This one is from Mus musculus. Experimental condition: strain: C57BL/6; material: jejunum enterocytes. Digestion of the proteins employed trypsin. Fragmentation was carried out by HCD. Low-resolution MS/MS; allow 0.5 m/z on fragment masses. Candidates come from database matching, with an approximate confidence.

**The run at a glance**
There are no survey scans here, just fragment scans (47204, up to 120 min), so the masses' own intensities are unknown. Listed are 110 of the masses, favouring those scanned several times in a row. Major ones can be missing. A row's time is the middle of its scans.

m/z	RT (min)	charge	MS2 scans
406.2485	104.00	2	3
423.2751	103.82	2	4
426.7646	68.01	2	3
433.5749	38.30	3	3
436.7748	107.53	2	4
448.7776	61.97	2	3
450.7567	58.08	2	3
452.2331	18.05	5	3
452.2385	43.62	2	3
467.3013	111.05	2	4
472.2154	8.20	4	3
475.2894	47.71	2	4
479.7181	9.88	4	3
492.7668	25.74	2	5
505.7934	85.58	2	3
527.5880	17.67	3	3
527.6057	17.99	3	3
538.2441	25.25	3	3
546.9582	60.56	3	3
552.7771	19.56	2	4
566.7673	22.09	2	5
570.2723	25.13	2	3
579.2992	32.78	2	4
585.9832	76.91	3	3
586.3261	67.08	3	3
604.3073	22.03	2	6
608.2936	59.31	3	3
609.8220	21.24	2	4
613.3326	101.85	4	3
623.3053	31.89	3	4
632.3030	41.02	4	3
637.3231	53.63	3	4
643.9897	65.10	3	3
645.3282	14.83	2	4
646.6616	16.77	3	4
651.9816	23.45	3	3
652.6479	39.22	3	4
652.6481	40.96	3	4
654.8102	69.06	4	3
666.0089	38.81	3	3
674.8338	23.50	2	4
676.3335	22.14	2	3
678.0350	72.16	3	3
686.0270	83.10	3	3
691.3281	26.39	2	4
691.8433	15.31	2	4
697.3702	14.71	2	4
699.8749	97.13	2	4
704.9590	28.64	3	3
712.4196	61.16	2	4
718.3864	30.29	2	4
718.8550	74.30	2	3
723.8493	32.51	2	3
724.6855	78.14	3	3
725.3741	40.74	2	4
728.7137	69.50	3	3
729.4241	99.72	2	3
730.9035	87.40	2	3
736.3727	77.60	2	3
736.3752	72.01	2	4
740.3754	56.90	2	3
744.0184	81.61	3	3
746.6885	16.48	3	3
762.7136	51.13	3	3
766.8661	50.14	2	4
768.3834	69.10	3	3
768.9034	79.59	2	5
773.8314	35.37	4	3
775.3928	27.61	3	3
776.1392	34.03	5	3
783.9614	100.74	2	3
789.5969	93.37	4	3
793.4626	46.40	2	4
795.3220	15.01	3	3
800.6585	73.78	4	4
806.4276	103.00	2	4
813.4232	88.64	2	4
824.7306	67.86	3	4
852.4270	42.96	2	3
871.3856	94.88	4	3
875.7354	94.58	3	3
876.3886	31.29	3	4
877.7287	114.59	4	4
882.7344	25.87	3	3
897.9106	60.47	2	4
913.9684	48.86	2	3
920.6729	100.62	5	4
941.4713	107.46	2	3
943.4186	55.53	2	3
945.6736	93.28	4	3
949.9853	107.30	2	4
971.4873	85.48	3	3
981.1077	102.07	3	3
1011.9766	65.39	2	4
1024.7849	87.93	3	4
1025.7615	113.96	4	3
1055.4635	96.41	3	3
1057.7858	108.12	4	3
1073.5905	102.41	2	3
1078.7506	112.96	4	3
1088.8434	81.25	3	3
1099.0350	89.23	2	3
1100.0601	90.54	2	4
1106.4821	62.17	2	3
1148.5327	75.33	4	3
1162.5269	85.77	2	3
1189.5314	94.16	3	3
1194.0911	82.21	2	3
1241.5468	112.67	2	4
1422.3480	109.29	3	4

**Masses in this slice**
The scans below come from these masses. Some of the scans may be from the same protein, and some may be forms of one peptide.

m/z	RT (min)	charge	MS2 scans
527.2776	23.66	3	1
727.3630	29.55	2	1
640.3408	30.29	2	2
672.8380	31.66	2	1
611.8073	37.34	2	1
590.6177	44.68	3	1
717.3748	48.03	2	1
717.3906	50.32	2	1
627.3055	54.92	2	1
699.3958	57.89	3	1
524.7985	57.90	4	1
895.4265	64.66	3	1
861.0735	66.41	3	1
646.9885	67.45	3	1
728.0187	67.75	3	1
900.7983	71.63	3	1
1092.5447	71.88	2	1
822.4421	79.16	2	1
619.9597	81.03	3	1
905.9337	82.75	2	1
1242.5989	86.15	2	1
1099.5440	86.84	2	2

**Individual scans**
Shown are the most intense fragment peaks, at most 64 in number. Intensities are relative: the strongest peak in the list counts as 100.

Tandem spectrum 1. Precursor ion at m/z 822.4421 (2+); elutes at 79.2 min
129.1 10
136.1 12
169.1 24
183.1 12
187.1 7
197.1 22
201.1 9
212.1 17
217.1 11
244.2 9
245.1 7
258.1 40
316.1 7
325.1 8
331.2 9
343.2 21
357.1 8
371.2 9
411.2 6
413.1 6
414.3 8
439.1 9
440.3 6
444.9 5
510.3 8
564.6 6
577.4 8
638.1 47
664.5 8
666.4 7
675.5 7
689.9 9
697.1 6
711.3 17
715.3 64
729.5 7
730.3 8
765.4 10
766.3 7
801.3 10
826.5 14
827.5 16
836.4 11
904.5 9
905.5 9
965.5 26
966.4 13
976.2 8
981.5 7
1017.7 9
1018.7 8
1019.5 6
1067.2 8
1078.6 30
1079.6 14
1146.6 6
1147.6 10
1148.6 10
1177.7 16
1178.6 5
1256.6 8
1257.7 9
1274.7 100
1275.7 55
Annotated peaks: -
Putative peptide: unidentified

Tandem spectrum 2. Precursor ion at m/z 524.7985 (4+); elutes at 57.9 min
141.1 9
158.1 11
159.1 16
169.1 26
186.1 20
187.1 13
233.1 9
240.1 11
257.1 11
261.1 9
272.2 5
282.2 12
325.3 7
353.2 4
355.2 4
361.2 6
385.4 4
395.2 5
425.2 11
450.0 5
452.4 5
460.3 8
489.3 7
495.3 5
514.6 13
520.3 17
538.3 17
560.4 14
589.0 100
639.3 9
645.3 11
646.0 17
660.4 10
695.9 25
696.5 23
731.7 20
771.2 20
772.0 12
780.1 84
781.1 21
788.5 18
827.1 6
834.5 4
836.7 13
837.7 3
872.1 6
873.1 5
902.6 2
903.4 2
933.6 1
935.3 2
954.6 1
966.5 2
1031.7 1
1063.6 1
Annotated peaks:
- y2, 272.2
- y7, 935.3
- y9 2+, 560.4
- y10 2+, 589.0
- y11 2+, 645.3
- y12 2+, 695.9
- y13 2+, 731.7
- y14 2+, 780.1
- y15 2+, 836.7
- y16 2+, 872.1
- b2, 186.1
- b3, 257.1
- b5, 425.2
- b6, 538.3
- b11 2+, 489.3
- y5-H2O, 660.4
- y6-H2O, 788.5
- b2-NH3, 169.1
- b3-NH3, 240.1
- a2 or y1-NH3, 158.1
Putative peptide: NAAPALPATLGALEQLRHPR
Confidence: 0.99

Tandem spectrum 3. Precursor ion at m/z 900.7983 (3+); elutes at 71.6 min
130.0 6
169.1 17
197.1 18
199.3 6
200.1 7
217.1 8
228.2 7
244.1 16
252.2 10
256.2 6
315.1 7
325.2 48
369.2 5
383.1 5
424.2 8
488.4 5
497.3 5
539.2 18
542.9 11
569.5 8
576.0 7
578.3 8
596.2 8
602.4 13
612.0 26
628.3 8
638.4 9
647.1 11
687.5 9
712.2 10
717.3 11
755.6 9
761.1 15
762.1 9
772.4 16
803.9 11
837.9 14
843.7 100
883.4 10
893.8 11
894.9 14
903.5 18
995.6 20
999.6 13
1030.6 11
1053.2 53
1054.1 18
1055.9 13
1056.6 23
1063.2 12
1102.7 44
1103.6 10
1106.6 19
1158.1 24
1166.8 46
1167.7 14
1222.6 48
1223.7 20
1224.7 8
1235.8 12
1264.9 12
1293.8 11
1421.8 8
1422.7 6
Annotated peaks:
- y2, 244.1
- y3, 315.1
- y7, 687.5
- y12, 1222.6
- y12 2+, 612.0
- y13, 1293.8
- y14, 1421.8
- y15 2+, 761.1
- y17 3+, 602.4
- y19 2+, 995.6
- y20 2+, 1053.2
- y21 2+, 1102.7
- y22 2+, 1166.8
- y24 2+, 1264.9
- y24 3+, 843.7
- b4, 369.2
- b5, 497.3
- b6, 596.2
- y1-NH3, 130.0
- y13-H2O 2+, 638.4
- b3-H2O, 252.2
- b6-H2O, 578.3
- prec-H2O 3+, 894.9
- y12 iso1, 1223.7
- y14 iso1, 1422.7
Putative peptide: ATPVQVDGEPWVQAPGHMIISATAPK
Confidence: 0.90

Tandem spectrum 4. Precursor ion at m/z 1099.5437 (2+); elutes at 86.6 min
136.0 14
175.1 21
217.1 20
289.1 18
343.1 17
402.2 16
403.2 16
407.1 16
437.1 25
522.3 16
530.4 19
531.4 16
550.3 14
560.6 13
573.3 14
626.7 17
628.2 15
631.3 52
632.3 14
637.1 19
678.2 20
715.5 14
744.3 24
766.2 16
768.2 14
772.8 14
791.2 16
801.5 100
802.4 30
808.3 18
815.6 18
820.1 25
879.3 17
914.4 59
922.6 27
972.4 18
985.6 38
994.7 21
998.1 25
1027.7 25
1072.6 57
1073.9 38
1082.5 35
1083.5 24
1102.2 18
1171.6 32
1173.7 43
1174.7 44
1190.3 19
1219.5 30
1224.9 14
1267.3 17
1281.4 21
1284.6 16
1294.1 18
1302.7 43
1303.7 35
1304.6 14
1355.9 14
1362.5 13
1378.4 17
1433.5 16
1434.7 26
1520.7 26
Annotated peaks:
- y1, 175.1
- y2, 289.1
- y3, 402.2
- y4, 530.4
- y5, 631.3
- y6, 744.3
- y7, 801.5
- y8, 914.4
- y9, 985.6
- y10, 1072.6
- y11, 1173.7
- y12, 1302.7
- y14, 1520.7
- b4, 437.1
- b5, 550.3
- b6, 678.2
- b2-H2O, 217.1
- b8-NH3, 879.3
- a5, 522.3
- y12-H2O or b12, 1284.6
- y5 iso1, 632.3
- y7 iso1, 802.4
- y12 iso1, 1303.7
Putative peptide: FSSDLQSMETSALGLTQINR
Confidence: 0.99

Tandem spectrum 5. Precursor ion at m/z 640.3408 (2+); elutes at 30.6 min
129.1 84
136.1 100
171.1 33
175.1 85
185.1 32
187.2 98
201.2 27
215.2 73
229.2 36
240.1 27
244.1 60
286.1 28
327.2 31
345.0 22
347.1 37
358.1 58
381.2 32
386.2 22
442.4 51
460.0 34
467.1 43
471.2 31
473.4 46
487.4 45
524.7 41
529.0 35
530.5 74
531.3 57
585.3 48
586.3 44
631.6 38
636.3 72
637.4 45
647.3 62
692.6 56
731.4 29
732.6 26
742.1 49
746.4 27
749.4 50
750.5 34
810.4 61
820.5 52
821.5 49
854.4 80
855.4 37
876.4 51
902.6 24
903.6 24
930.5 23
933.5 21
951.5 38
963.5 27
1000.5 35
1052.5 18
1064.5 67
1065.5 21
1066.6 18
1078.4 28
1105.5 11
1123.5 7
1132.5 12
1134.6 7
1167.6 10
Annotated peaks: -
Putative peptide: unknown

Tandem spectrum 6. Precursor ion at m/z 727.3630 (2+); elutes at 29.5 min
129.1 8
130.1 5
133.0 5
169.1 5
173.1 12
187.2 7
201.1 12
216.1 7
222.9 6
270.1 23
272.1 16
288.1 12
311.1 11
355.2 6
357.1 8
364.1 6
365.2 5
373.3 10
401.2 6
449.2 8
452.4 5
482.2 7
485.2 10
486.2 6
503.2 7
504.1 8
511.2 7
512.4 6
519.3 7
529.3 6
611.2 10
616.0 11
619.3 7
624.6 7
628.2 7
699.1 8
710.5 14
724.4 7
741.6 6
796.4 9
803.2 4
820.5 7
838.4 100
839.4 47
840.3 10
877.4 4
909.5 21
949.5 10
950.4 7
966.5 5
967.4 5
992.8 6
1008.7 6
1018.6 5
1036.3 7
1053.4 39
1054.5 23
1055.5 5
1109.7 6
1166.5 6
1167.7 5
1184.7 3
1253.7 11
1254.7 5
Annotated peaks:
- y4, 482.2
- y8, 838.4
- y9, 966.5
- y10, 1053.4
- y11, 1166.5
- y12, 1253.7
- b2, 201.1
- b3, 288.1
- b4, 401.2
- y1-H2O, 129.1
- y7-NH3, 724.4
- y8-H2O, 820.5
- y10-NH3, 1036.3
- b3-H2O, 270.1
- a2, 173.1
- a4, 373.3
- y8 iso1, 839.4
- y10 iso1, 1054.5
- y12 iso1, 1254.7
Putative peptide: ISSISQPGSDFSTK
Confidence: 0.99

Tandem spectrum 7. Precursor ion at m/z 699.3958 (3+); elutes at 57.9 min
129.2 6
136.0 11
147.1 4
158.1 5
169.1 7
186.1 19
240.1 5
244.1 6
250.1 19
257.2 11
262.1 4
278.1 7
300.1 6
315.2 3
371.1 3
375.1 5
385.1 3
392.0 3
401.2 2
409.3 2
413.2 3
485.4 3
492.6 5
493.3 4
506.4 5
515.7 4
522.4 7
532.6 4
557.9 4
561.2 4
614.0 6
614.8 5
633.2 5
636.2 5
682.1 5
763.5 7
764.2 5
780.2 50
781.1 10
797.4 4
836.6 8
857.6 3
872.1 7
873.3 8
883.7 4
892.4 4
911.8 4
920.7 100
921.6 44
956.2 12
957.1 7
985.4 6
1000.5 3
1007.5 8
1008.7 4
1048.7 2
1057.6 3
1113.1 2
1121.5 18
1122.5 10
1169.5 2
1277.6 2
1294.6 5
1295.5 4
The same neutral mass as scan 2, in a different charge state and at about the same time. Shared peaks include scan 2's b2, b3, y14 2+, y15 2+ and y16 2+.
Annotated peaks:
- y3, 409.3
- y14 2+, 780.2
- y15 2+, 836.6
- y16 2+, 872.1
- y18 2+, 956.2
- b2, 186.1
- b3, 257.2
- b2-NH3, 169.1
- b3-NH3, 240.1
- y17 2+ or b10, 920.7
Putative peptide: NAAPALPATLGALEQLRHPR
Confidence: 0.90

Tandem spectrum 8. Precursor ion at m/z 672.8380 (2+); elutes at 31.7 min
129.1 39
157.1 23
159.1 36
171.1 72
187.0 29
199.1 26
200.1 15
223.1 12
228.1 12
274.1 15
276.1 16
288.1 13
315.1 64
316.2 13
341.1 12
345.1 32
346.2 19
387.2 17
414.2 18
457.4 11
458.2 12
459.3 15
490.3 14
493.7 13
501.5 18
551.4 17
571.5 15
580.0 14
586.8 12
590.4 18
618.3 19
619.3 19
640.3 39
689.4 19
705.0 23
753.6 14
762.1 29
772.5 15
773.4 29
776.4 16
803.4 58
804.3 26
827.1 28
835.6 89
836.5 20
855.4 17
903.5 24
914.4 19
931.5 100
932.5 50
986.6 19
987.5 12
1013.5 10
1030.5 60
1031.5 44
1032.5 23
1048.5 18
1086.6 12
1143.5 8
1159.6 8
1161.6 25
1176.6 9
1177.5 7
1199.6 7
Annotated peaks:
- y2, 288.1
- y3, 387.2
- y4, 490.3
- y5, 618.3
- y6, 689.4
- y6 2+, 345.1
- y7, 803.4
- y8, 931.5
- y9, 1030.5
- y10 2+, 580.0
- b2, 187.0
- b3, 315.1
- b4, 414.2
- b8, 855.4
- y1-H2O, 157.1
- y9-NH3, 1013.5
- a2, 159.1
- y7 iso1, 804.3
- y8 iso1, 932.5
- y9 iso1, 1031.5
Putative peptide: DAQVQNAQCVLR
Confidence: 0.90

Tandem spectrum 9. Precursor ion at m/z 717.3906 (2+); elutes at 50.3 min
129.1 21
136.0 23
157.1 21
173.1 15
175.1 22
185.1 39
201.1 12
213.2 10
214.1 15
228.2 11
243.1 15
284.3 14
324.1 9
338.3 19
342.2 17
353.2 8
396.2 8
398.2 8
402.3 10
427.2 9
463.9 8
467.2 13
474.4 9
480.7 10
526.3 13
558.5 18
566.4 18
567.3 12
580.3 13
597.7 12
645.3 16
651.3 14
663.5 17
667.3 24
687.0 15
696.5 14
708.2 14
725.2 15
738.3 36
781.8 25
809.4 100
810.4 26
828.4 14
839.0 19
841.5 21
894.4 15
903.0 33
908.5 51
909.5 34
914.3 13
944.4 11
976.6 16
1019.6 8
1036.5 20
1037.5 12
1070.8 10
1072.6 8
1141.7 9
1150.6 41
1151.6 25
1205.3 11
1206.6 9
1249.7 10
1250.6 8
Annotated peaks:
- y1, 175.1
- y2, 338.3
- y3, 467.2
- y4, 566.4
- y5, 667.3
- y6, 738.3
- y7, 809.4
- y8, 908.5
- y9, 1036.5
- y10, 1150.6
- y11, 1249.7
- b2, 185.1
- b3, 284.3
- b4, 398.2
- b5, 526.3
- b7, 696.5
- y9-NH3, 1019.6
- a2 or y1-H2O, 157.1
- Imm-Y, 136.0
- y7 iso1, 810.4
- y8 iso1, 909.5
- y9 iso1, 1037.5
- y10 iso1, 1151.6
- y11 iso1, 1250.6
Putative peptide: ALVNQVAATVEYR
Confidence: 0.99

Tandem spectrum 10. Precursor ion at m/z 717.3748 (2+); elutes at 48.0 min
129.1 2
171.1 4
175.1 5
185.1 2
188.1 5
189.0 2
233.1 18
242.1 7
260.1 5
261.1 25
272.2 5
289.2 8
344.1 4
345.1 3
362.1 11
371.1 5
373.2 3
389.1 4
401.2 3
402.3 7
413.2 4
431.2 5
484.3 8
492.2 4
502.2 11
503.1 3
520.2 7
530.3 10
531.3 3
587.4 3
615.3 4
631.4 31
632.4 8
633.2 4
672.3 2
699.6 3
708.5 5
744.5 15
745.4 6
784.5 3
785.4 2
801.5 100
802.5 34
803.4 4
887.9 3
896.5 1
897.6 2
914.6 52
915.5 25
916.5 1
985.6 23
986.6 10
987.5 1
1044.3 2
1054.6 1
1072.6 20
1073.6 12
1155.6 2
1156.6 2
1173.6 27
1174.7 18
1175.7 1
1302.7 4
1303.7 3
Compared with scan 4, the neutral mass is about 764.34 Da lighter. Shared peaks include that scan's y5, y6, y7, y8, y9, y10, y11 and y12.
Annotated peaks:
- y1, 175.1
- y2, 289.2
- y3, 402.3
- y4, 530.3
- y5, 631.4
- y6, 744.5
- y7, 801.5
- y7 2+, 401.2
- y8, 914.6
- y9, 985.6
- y10, 1072.6
- y11, 1173.6
- y11 2+, 587.4
- y12, 1302.7
- b2, 261.1
- b3, 362.1
- b5, 520.2
- b8, 803.4
- y2-NH3, 272.2
- y7-NH3, 784.5
- y9-H2O 2+, 484.3
- y10-H2O, 1054.6
- y11-H2O, 1155.6
- b3-H2O, 344.1
- b4-H2O, 431.2
- b5-H2O, 502.2
- b6-H2O, 615.3
- b7-H2O, 672.3
- a2, 233.1
- a5, 492.2
- prec-H2O 2+, 708.5
- b5-H2O iso1, 503.1
- y4 iso1, 531.3
- y5 iso1, 632.4
- y6 iso1, 745.4
- y7 iso1, 802.5
- y8 iso1, 915.5
- y9 iso1, 986.6
- y10 iso1, 1073.6
- y11 iso1, 1174.7
- y12 iso1, 1303.7
Putative peptide: METSALGLTQINR
Confidence: 0.99

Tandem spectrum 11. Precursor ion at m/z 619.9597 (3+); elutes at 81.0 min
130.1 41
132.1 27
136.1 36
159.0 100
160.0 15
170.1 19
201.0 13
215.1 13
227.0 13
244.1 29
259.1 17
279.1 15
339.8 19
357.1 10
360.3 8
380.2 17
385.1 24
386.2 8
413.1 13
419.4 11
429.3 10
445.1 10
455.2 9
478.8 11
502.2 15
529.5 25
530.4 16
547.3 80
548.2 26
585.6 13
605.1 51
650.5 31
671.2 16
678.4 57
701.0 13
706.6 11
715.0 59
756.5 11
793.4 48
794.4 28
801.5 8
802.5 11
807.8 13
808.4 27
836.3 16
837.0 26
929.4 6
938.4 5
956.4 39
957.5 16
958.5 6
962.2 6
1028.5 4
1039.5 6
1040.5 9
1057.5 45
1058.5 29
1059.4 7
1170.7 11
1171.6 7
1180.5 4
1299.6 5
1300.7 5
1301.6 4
Annotated peaks:
- y4, 547.3
- y5, 678.4
- y5 2+, 339.8
- y6, 793.4
- y7, 956.4
- y7 2+, 478.8
- y8, 1057.5
- y8 2+, 529.5
- y9, 1170.7
- y10, 1299.6
- y10 2+, 650.5
- y11 2+, 715.0
- y12 2+, 807.8
- y13 2+, 836.3
- b2, 244.1
- b6, 801.5
- b9, 1180.5
- y1-NH3, 130.1
- y7-H2O, 938.4
- y8-H2O, 1039.5
- y8-NH3, 1040.5
- Imm-Y, 136.1
- Imm-W, 159.0
- y4 iso1, 548.2
- y6 iso1, 794.4
- y7 iso1, 957.5
- y8 iso1, 1058.5
- y9 iso1, 1171.6
Putative peptide: WGWEEITYDMPFRK
Confidence: 0.99

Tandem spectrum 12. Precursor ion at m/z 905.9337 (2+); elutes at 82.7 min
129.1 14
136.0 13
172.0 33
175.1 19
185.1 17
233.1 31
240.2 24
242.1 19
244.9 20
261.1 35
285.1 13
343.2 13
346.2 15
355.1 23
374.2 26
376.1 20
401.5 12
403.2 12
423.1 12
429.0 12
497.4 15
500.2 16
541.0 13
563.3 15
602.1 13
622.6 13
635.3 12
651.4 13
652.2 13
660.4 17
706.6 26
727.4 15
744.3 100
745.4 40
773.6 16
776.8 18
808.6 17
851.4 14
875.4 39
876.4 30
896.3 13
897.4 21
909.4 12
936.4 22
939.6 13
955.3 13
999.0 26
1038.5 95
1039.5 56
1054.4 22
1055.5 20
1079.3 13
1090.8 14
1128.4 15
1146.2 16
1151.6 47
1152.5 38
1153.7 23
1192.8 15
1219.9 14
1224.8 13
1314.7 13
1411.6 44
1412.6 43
Annotated peaks:
- y1, 175.1
- y5, 500.2
- y7, 744.3
- y8, 875.4
- y9, 1038.5
- y10, 1151.6
- y11, 1314.7
- y12, 1411.6
- b2, 172.0
- b3, 285.1
- b6, 660.4
- b8, 936.4
- y7-NH3, 727.4
- Imm-Y, 136.0
- y7 iso1, 745.4
- y9 iso1, 1039.5
- y10 iso1, 1152.5
- y12 iso1, 1412.6
Putative peptide: GNIDPYIYMPFGNGPR
Confidence: 0.99

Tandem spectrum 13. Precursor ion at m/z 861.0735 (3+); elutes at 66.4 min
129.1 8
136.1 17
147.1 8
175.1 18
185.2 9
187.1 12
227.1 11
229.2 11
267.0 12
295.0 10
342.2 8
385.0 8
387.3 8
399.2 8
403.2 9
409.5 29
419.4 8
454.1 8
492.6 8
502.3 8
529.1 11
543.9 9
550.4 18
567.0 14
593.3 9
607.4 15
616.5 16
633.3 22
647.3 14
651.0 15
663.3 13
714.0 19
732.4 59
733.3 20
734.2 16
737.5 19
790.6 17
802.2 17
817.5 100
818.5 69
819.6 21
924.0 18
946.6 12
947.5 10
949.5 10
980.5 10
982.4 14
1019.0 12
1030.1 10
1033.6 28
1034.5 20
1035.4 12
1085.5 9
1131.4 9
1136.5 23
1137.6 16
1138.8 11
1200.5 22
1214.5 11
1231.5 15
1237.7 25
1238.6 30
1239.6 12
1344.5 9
Annotated peaks:
- y1, 175.1
- y3, 387.3
- y4, 550.4
- y5, 663.3
- y7, 817.5
- y7 2+, 409.5
- y8, 946.6
- y9, 1033.6
- y10, 1136.5
- y11, 1237.7
- b4, 502.3
- b5, 633.3
- b6, 732.4
- b11, 1231.5
- b11 2+, 616.5
- b12, 1344.5
- b11-NH3, 1214.5
- b11-H2O 2+, 607.4
- Imm-Y, 136.1
- b6 iso1, 733.3
- y9 iso1, 1034.5
- y10 iso1, 1137.6
Putative peptide: YNSHMVPEDGTLTCSEPGIYVLR
Confidence: 0.90

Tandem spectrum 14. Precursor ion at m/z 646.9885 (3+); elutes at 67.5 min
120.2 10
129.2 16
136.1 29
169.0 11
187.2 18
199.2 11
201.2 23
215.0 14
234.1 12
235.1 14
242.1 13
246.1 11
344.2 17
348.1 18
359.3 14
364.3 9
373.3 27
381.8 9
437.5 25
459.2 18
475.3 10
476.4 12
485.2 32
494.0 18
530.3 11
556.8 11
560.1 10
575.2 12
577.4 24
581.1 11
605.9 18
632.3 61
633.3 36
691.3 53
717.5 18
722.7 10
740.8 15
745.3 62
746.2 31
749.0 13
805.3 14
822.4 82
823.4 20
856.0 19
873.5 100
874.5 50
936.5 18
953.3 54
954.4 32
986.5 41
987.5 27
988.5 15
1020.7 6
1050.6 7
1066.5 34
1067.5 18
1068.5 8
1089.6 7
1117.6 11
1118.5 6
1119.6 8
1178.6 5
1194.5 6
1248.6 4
Annotated peaks:
- y2, 234.1
- y3, 348.1
- y5, 577.4
- y6, 691.3
- y7, 822.4
- y8, 953.3
- y9, 1066.5
- y10, 1194.5
- b2 2+, 136.1
- b4, 485.2
- b5, 632.3
- b6, 745.3
- b6 2+, 373.3
- b7, 873.5
- b7 2+, 437.5
- b8, 986.5
- b8 2+, 494.0
- b9, 1117.6
- b10, 1248.6
- y1-H2O, 129.2
- y4-NH3, 459.2
- y7-NH3, 805.3
- a9, 1089.6
- Imm-F, 120.2
- b6 iso1, 746.2
- y7 iso1, 823.4
- b7 iso1, 874.5
- y8 iso1, 954.4
- b8 iso1, 987.5
- y9 iso1, 1067.5
- b9 iso1, 1118.5
Putative peptide: NRVDFLQLMMNTQNSK
Confidence: 0.99

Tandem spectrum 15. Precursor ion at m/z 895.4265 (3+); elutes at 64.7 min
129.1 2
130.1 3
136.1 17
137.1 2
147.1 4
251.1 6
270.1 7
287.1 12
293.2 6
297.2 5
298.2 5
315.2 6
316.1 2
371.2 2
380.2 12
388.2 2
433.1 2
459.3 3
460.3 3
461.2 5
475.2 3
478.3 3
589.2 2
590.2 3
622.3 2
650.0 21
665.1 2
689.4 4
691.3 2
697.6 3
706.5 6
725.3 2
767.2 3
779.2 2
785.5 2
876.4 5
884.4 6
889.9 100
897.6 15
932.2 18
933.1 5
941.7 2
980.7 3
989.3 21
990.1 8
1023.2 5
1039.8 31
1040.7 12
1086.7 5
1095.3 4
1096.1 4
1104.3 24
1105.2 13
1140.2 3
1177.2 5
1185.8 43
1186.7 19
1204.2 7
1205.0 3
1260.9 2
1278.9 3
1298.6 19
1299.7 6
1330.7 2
Annotated peaks:
- y1, 147.1
- y3, 388.2
- y4, 459.3
- y5, 622.3
- y6, 785.5
- y11 2+, 697.6
- y16 2+, 932.2
- y17 2+, 989.3
- y18 2+, 1039.8
- y19 2+, 1104.3
- y20 2+, 1185.8
- y21 2+, 1278.9
- b2, 315.2
- b3, 478.3
- y1-H2O, 129.1
- y1-NH3, 130.1
- b2-H2O, 297.2
- b3-NH3, 461.2
- b4-NH3, 590.2
- b5-NH3, 691.3
- b7-NH3, 876.4
- a2, 287.1
- prec-H2O 3+, 889.9
- Imm-Y, 136.1
Putative peptide: QWYETNAPSTIRDYSSYYAQIK
Confidence: 0.99

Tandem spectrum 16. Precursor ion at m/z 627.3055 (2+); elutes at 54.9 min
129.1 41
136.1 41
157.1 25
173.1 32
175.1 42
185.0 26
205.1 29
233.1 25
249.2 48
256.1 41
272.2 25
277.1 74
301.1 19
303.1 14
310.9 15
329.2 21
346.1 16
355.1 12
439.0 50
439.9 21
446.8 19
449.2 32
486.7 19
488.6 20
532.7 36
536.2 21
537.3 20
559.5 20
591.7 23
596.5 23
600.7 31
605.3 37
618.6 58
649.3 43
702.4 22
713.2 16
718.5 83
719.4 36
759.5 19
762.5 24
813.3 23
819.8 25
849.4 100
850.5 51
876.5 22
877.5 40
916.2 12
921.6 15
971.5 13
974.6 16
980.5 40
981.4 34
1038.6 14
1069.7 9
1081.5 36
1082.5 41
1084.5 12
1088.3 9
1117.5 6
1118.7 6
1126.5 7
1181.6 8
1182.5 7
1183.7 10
Annotated peaks:
- y4, 449.2
- y5, 605.3
- y5 2+, 303.1
- y6, 718.5
- y7, 849.4
- y8, 980.5
- y9, 1081.5
- b2, 173.1
- b5, 536.2
- b6, 649.3
- b3-H2O, 256.1
- prec-H2O 2+, 618.6
- y6 iso1, 719.4
- y7 iso1, 850.5
Putative peptide: ATTMMIRPADF
Confidence: 0.99

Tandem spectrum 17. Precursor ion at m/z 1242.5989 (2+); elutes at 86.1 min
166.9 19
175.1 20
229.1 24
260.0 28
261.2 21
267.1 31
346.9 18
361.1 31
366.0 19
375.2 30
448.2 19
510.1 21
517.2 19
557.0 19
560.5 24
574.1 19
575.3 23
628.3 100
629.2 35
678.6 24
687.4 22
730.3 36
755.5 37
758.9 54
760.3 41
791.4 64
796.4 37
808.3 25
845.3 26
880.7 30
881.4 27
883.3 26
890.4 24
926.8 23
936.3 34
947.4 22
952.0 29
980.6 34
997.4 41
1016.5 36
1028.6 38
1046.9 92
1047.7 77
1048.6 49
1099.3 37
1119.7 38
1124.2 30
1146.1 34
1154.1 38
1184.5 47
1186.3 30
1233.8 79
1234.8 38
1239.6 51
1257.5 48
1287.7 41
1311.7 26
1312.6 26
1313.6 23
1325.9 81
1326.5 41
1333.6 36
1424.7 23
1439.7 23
Annotated peaks:
- y2, 260.0
- y3, 375.2
- y5, 574.1
- y6, 687.4
- y9, 1016.5
- y12, 1287.7
- b2, 267.1
- b6, 755.5
- b8, 997.4
- b11, 1326.5
- prec-H2O 2+, 1233.8
Putative peptide: HELEMDLESLEAANQSLQADLK
Confidence: 0.99

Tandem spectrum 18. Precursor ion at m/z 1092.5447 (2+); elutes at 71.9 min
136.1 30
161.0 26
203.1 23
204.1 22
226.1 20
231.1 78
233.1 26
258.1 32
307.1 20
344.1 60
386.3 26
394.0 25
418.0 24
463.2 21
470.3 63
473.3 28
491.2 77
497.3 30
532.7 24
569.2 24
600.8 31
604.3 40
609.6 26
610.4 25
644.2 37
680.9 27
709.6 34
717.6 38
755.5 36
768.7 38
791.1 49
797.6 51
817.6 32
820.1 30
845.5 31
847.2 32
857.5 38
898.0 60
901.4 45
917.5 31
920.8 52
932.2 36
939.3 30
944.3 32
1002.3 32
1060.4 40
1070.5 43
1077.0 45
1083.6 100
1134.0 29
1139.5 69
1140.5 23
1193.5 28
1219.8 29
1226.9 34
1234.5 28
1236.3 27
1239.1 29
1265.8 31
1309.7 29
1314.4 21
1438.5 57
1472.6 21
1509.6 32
Annotated peaks:
- y2, 204.1
- y3, 307.1
- y4, 470.3
- y5, 569.2
- y8, 901.4
- y9, 1002.3
- y10, 1139.5
- y12, 1309.7
- y13, 1438.5
- y14, 1509.6
- y14 2+, 755.5
- y15 2+, 791.1
- b2, 231.1
- b3, 344.1
- b4, 491.2
- b5, 604.3
- b4-H2O, 473.3
- a2, 203.1
- a4, 463.2
- prec-H2O 2+, 1083.6
- Imm-Y, 136.1
- y10 iso1, 1140.5
Putative peptide: TELFIAAEGIHTGQFVYCGK
Confidence: 0.90

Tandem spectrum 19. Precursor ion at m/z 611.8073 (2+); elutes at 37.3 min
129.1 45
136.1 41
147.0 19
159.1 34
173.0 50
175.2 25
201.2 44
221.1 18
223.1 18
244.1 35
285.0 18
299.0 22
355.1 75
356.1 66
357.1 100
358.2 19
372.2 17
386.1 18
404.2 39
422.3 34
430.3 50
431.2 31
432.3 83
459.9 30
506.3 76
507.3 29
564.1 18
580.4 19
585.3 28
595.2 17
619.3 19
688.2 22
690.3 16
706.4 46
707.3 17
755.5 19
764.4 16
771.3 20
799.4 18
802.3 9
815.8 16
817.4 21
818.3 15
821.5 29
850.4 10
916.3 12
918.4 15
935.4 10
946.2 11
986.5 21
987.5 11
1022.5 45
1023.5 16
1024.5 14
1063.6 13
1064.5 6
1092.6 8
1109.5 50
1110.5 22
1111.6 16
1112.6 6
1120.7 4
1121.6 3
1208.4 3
Annotated peaks:
- y1, 175.2
- y4, 506.3
- y5, 619.3
- y6, 706.4
- y7, 821.5
- y8, 935.4
- y9, 1022.5
- y10, 1109.5
- b2, 201.2
- a2, 173.0
- y4 iso1, 507.3
- y6 iso1, 707.3
- y9 iso1, 1023.5
- y10 iso1, 1110.5
Putative peptide: ISSNDSLPSFR
Confidence: 0.99

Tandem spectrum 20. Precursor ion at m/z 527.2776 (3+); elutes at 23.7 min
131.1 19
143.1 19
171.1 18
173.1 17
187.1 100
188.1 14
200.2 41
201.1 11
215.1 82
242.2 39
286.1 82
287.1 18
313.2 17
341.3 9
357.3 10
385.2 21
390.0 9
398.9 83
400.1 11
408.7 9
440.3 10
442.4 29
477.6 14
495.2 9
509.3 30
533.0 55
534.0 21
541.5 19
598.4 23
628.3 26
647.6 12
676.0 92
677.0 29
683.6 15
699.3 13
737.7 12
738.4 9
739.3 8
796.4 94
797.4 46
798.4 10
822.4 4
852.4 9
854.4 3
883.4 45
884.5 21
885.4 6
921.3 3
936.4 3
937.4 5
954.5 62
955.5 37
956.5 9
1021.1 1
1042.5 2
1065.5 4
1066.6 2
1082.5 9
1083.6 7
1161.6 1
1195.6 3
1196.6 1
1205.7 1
Annotated peaks: -
Putative peptide: not identified

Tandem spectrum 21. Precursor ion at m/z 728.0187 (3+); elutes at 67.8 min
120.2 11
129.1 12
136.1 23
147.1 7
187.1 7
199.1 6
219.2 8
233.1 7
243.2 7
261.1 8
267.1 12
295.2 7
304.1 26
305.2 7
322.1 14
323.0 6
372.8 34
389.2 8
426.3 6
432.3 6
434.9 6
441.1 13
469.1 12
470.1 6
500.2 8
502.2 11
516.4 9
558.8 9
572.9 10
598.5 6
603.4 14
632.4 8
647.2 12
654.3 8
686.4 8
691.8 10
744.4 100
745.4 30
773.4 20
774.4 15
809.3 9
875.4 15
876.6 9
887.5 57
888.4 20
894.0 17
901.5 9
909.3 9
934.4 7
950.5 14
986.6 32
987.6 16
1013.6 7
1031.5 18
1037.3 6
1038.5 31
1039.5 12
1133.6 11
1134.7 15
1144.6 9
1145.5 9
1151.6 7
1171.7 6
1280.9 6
Compared with scan 12, the neutral mass is about 371.18 Da heavier. Recurring here: scan 12's y5, y7, y8, y9 and y10. Moved by the same mass: that scan's b6 to 1031.5 (b9 here).
Annotated peaks:
- y5, 500.2
- y7, 744.4
- y7 2+, 372.8
- y8, 875.4
- y9, 1038.5
- y10, 1151.6
- b3 2+, 187.1
- b8 2+, 434.9
- b9, 1031.5
- b9 2+, 516.4
- b10, 1144.6
- b10 2+, 572.9
- b11 2+, 654.3
- y4-NH3, 426.3
- b9-H2O, 1013.6
- y17 3+ or y6, 647.2
- Imm-F, 120.2
- Imm-Y, 136.1
- y7 iso1, 745.4
- y9 iso1, 1039.5
Putative peptide: ENKGNIDPYIYMPFGNGPR
Confidence: 0.90

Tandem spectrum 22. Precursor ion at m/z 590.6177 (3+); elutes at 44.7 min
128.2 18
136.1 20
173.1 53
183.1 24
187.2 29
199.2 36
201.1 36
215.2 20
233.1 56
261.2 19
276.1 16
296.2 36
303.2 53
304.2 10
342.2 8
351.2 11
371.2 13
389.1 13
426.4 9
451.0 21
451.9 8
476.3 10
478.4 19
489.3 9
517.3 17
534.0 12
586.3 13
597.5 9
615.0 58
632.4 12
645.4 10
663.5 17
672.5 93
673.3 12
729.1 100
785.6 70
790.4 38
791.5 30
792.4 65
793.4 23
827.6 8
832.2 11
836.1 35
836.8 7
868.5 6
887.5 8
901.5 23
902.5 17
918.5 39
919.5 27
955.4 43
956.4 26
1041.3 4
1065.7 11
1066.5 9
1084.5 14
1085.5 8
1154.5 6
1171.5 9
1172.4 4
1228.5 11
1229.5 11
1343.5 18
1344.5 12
Annotated peaks:
- y2, 303.2
- y4, 517.3
- y5, 632.4
- y7, 792.4
- y8, 955.4
- y8 2+, 478.4
- y9, 1084.5
- y10, 1171.5
- y10 2+, 586.3
- y11, 1228.5
- y11 2+, 615.0
- y12, 1343.5
- y12 2+, 672.5
- y13 2+, 729.1
- y14 2+, 785.6
- y15 2+, 836.1
- b2, 201.1
- y10-NH3, 1154.5
- y12-H2O 2+, 663.5
- b2-H2O, 183.1
- b3-H2O, 296.2
- a2, 173.1
- Imm-Y, 136.1
- y7 iso1, 793.4
- y8 iso1, 956.4
- y9 iso1, 1085.5
- y10 iso1, 1172.4
- y12 iso1, 1344.5
Putative peptide: VTLLDGSEYGCDVDKR
Confidence: 0.90

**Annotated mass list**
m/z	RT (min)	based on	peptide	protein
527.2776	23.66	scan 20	unknown	-
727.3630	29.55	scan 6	ISSISQPGSDFSTK	Angpt2
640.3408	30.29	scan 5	unknown	-
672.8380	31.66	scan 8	DAQVQNAQCVLR	Krt20 (or a close relative)
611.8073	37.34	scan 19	ISSNDSLPSFR	Arhgap18
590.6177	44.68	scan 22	VTLLDGSEYGCDVDKR	Epb41l3
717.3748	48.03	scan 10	METSALGLTQINR	Lgals8
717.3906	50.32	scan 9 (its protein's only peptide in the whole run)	ALVNQVAATVEYR	Ddx60 (rests on one peptide)
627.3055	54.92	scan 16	ATTMMIRPADF	Angpt2
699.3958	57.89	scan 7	NAAPALPATLGALEQLRHPR	Colgalt1
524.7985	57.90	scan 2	NAAPALPATLGALEQLRHPR	Colgalt1
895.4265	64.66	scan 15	QWYETNAPSTIRDYSSYYAQIK	Krt20 (or a close relative)
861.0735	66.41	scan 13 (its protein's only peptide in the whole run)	YNSHMVPEDGTLTCSEPGIYVLR	Sec14l2 (rests on one peptide)
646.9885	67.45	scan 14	NRVDFLQLMMNTQNSK	Cyp3a25
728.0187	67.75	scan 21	ENKGNIDPYIYMPFGNGPR	Cyp3a25
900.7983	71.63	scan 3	ATPVQVDGEPWVQAPGHMIISATAPK	Dgkq
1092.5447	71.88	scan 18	TELFIAAEGIHTGQFVYCGK	Rpl8
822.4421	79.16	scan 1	unknown	-
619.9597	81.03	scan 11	WGWEEITYDMPFRK	Lgals8
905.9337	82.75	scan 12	GNIDPYIYMPFGNGPR	Cyp3a25
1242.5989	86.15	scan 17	HELEMDLESLEAANQSLQADLK	Myo18a
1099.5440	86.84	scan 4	FSSDLQSMETSALGLTQINR	Lgals8

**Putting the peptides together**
- Scans 4, 10 and 11: 3 peptides of Galectin-8 (Lgals8, Q9JL15). These scans cover residues 85-98 and 152-171 of its 316 residues.
- Scans 6 and 16: 2 peptides of Angiopoietin-2 (Angpt2, O35608). These scans cover residues 413-426 and 486-496 of its 496 residues.
- Scans 8 and 15: 2 peptides of Keratin, type I cytoskeletal 20 (Krt20, Q9D312). These scans cover residues 111-132 and 140-151 of its 431 residues.
- Scans 12, 14 and 21: 3 peptides of Cytochrome P450 3A25 (Cyp3a25, O09158). These scans cover residues 267-282 and 422-440 of its 503 residues.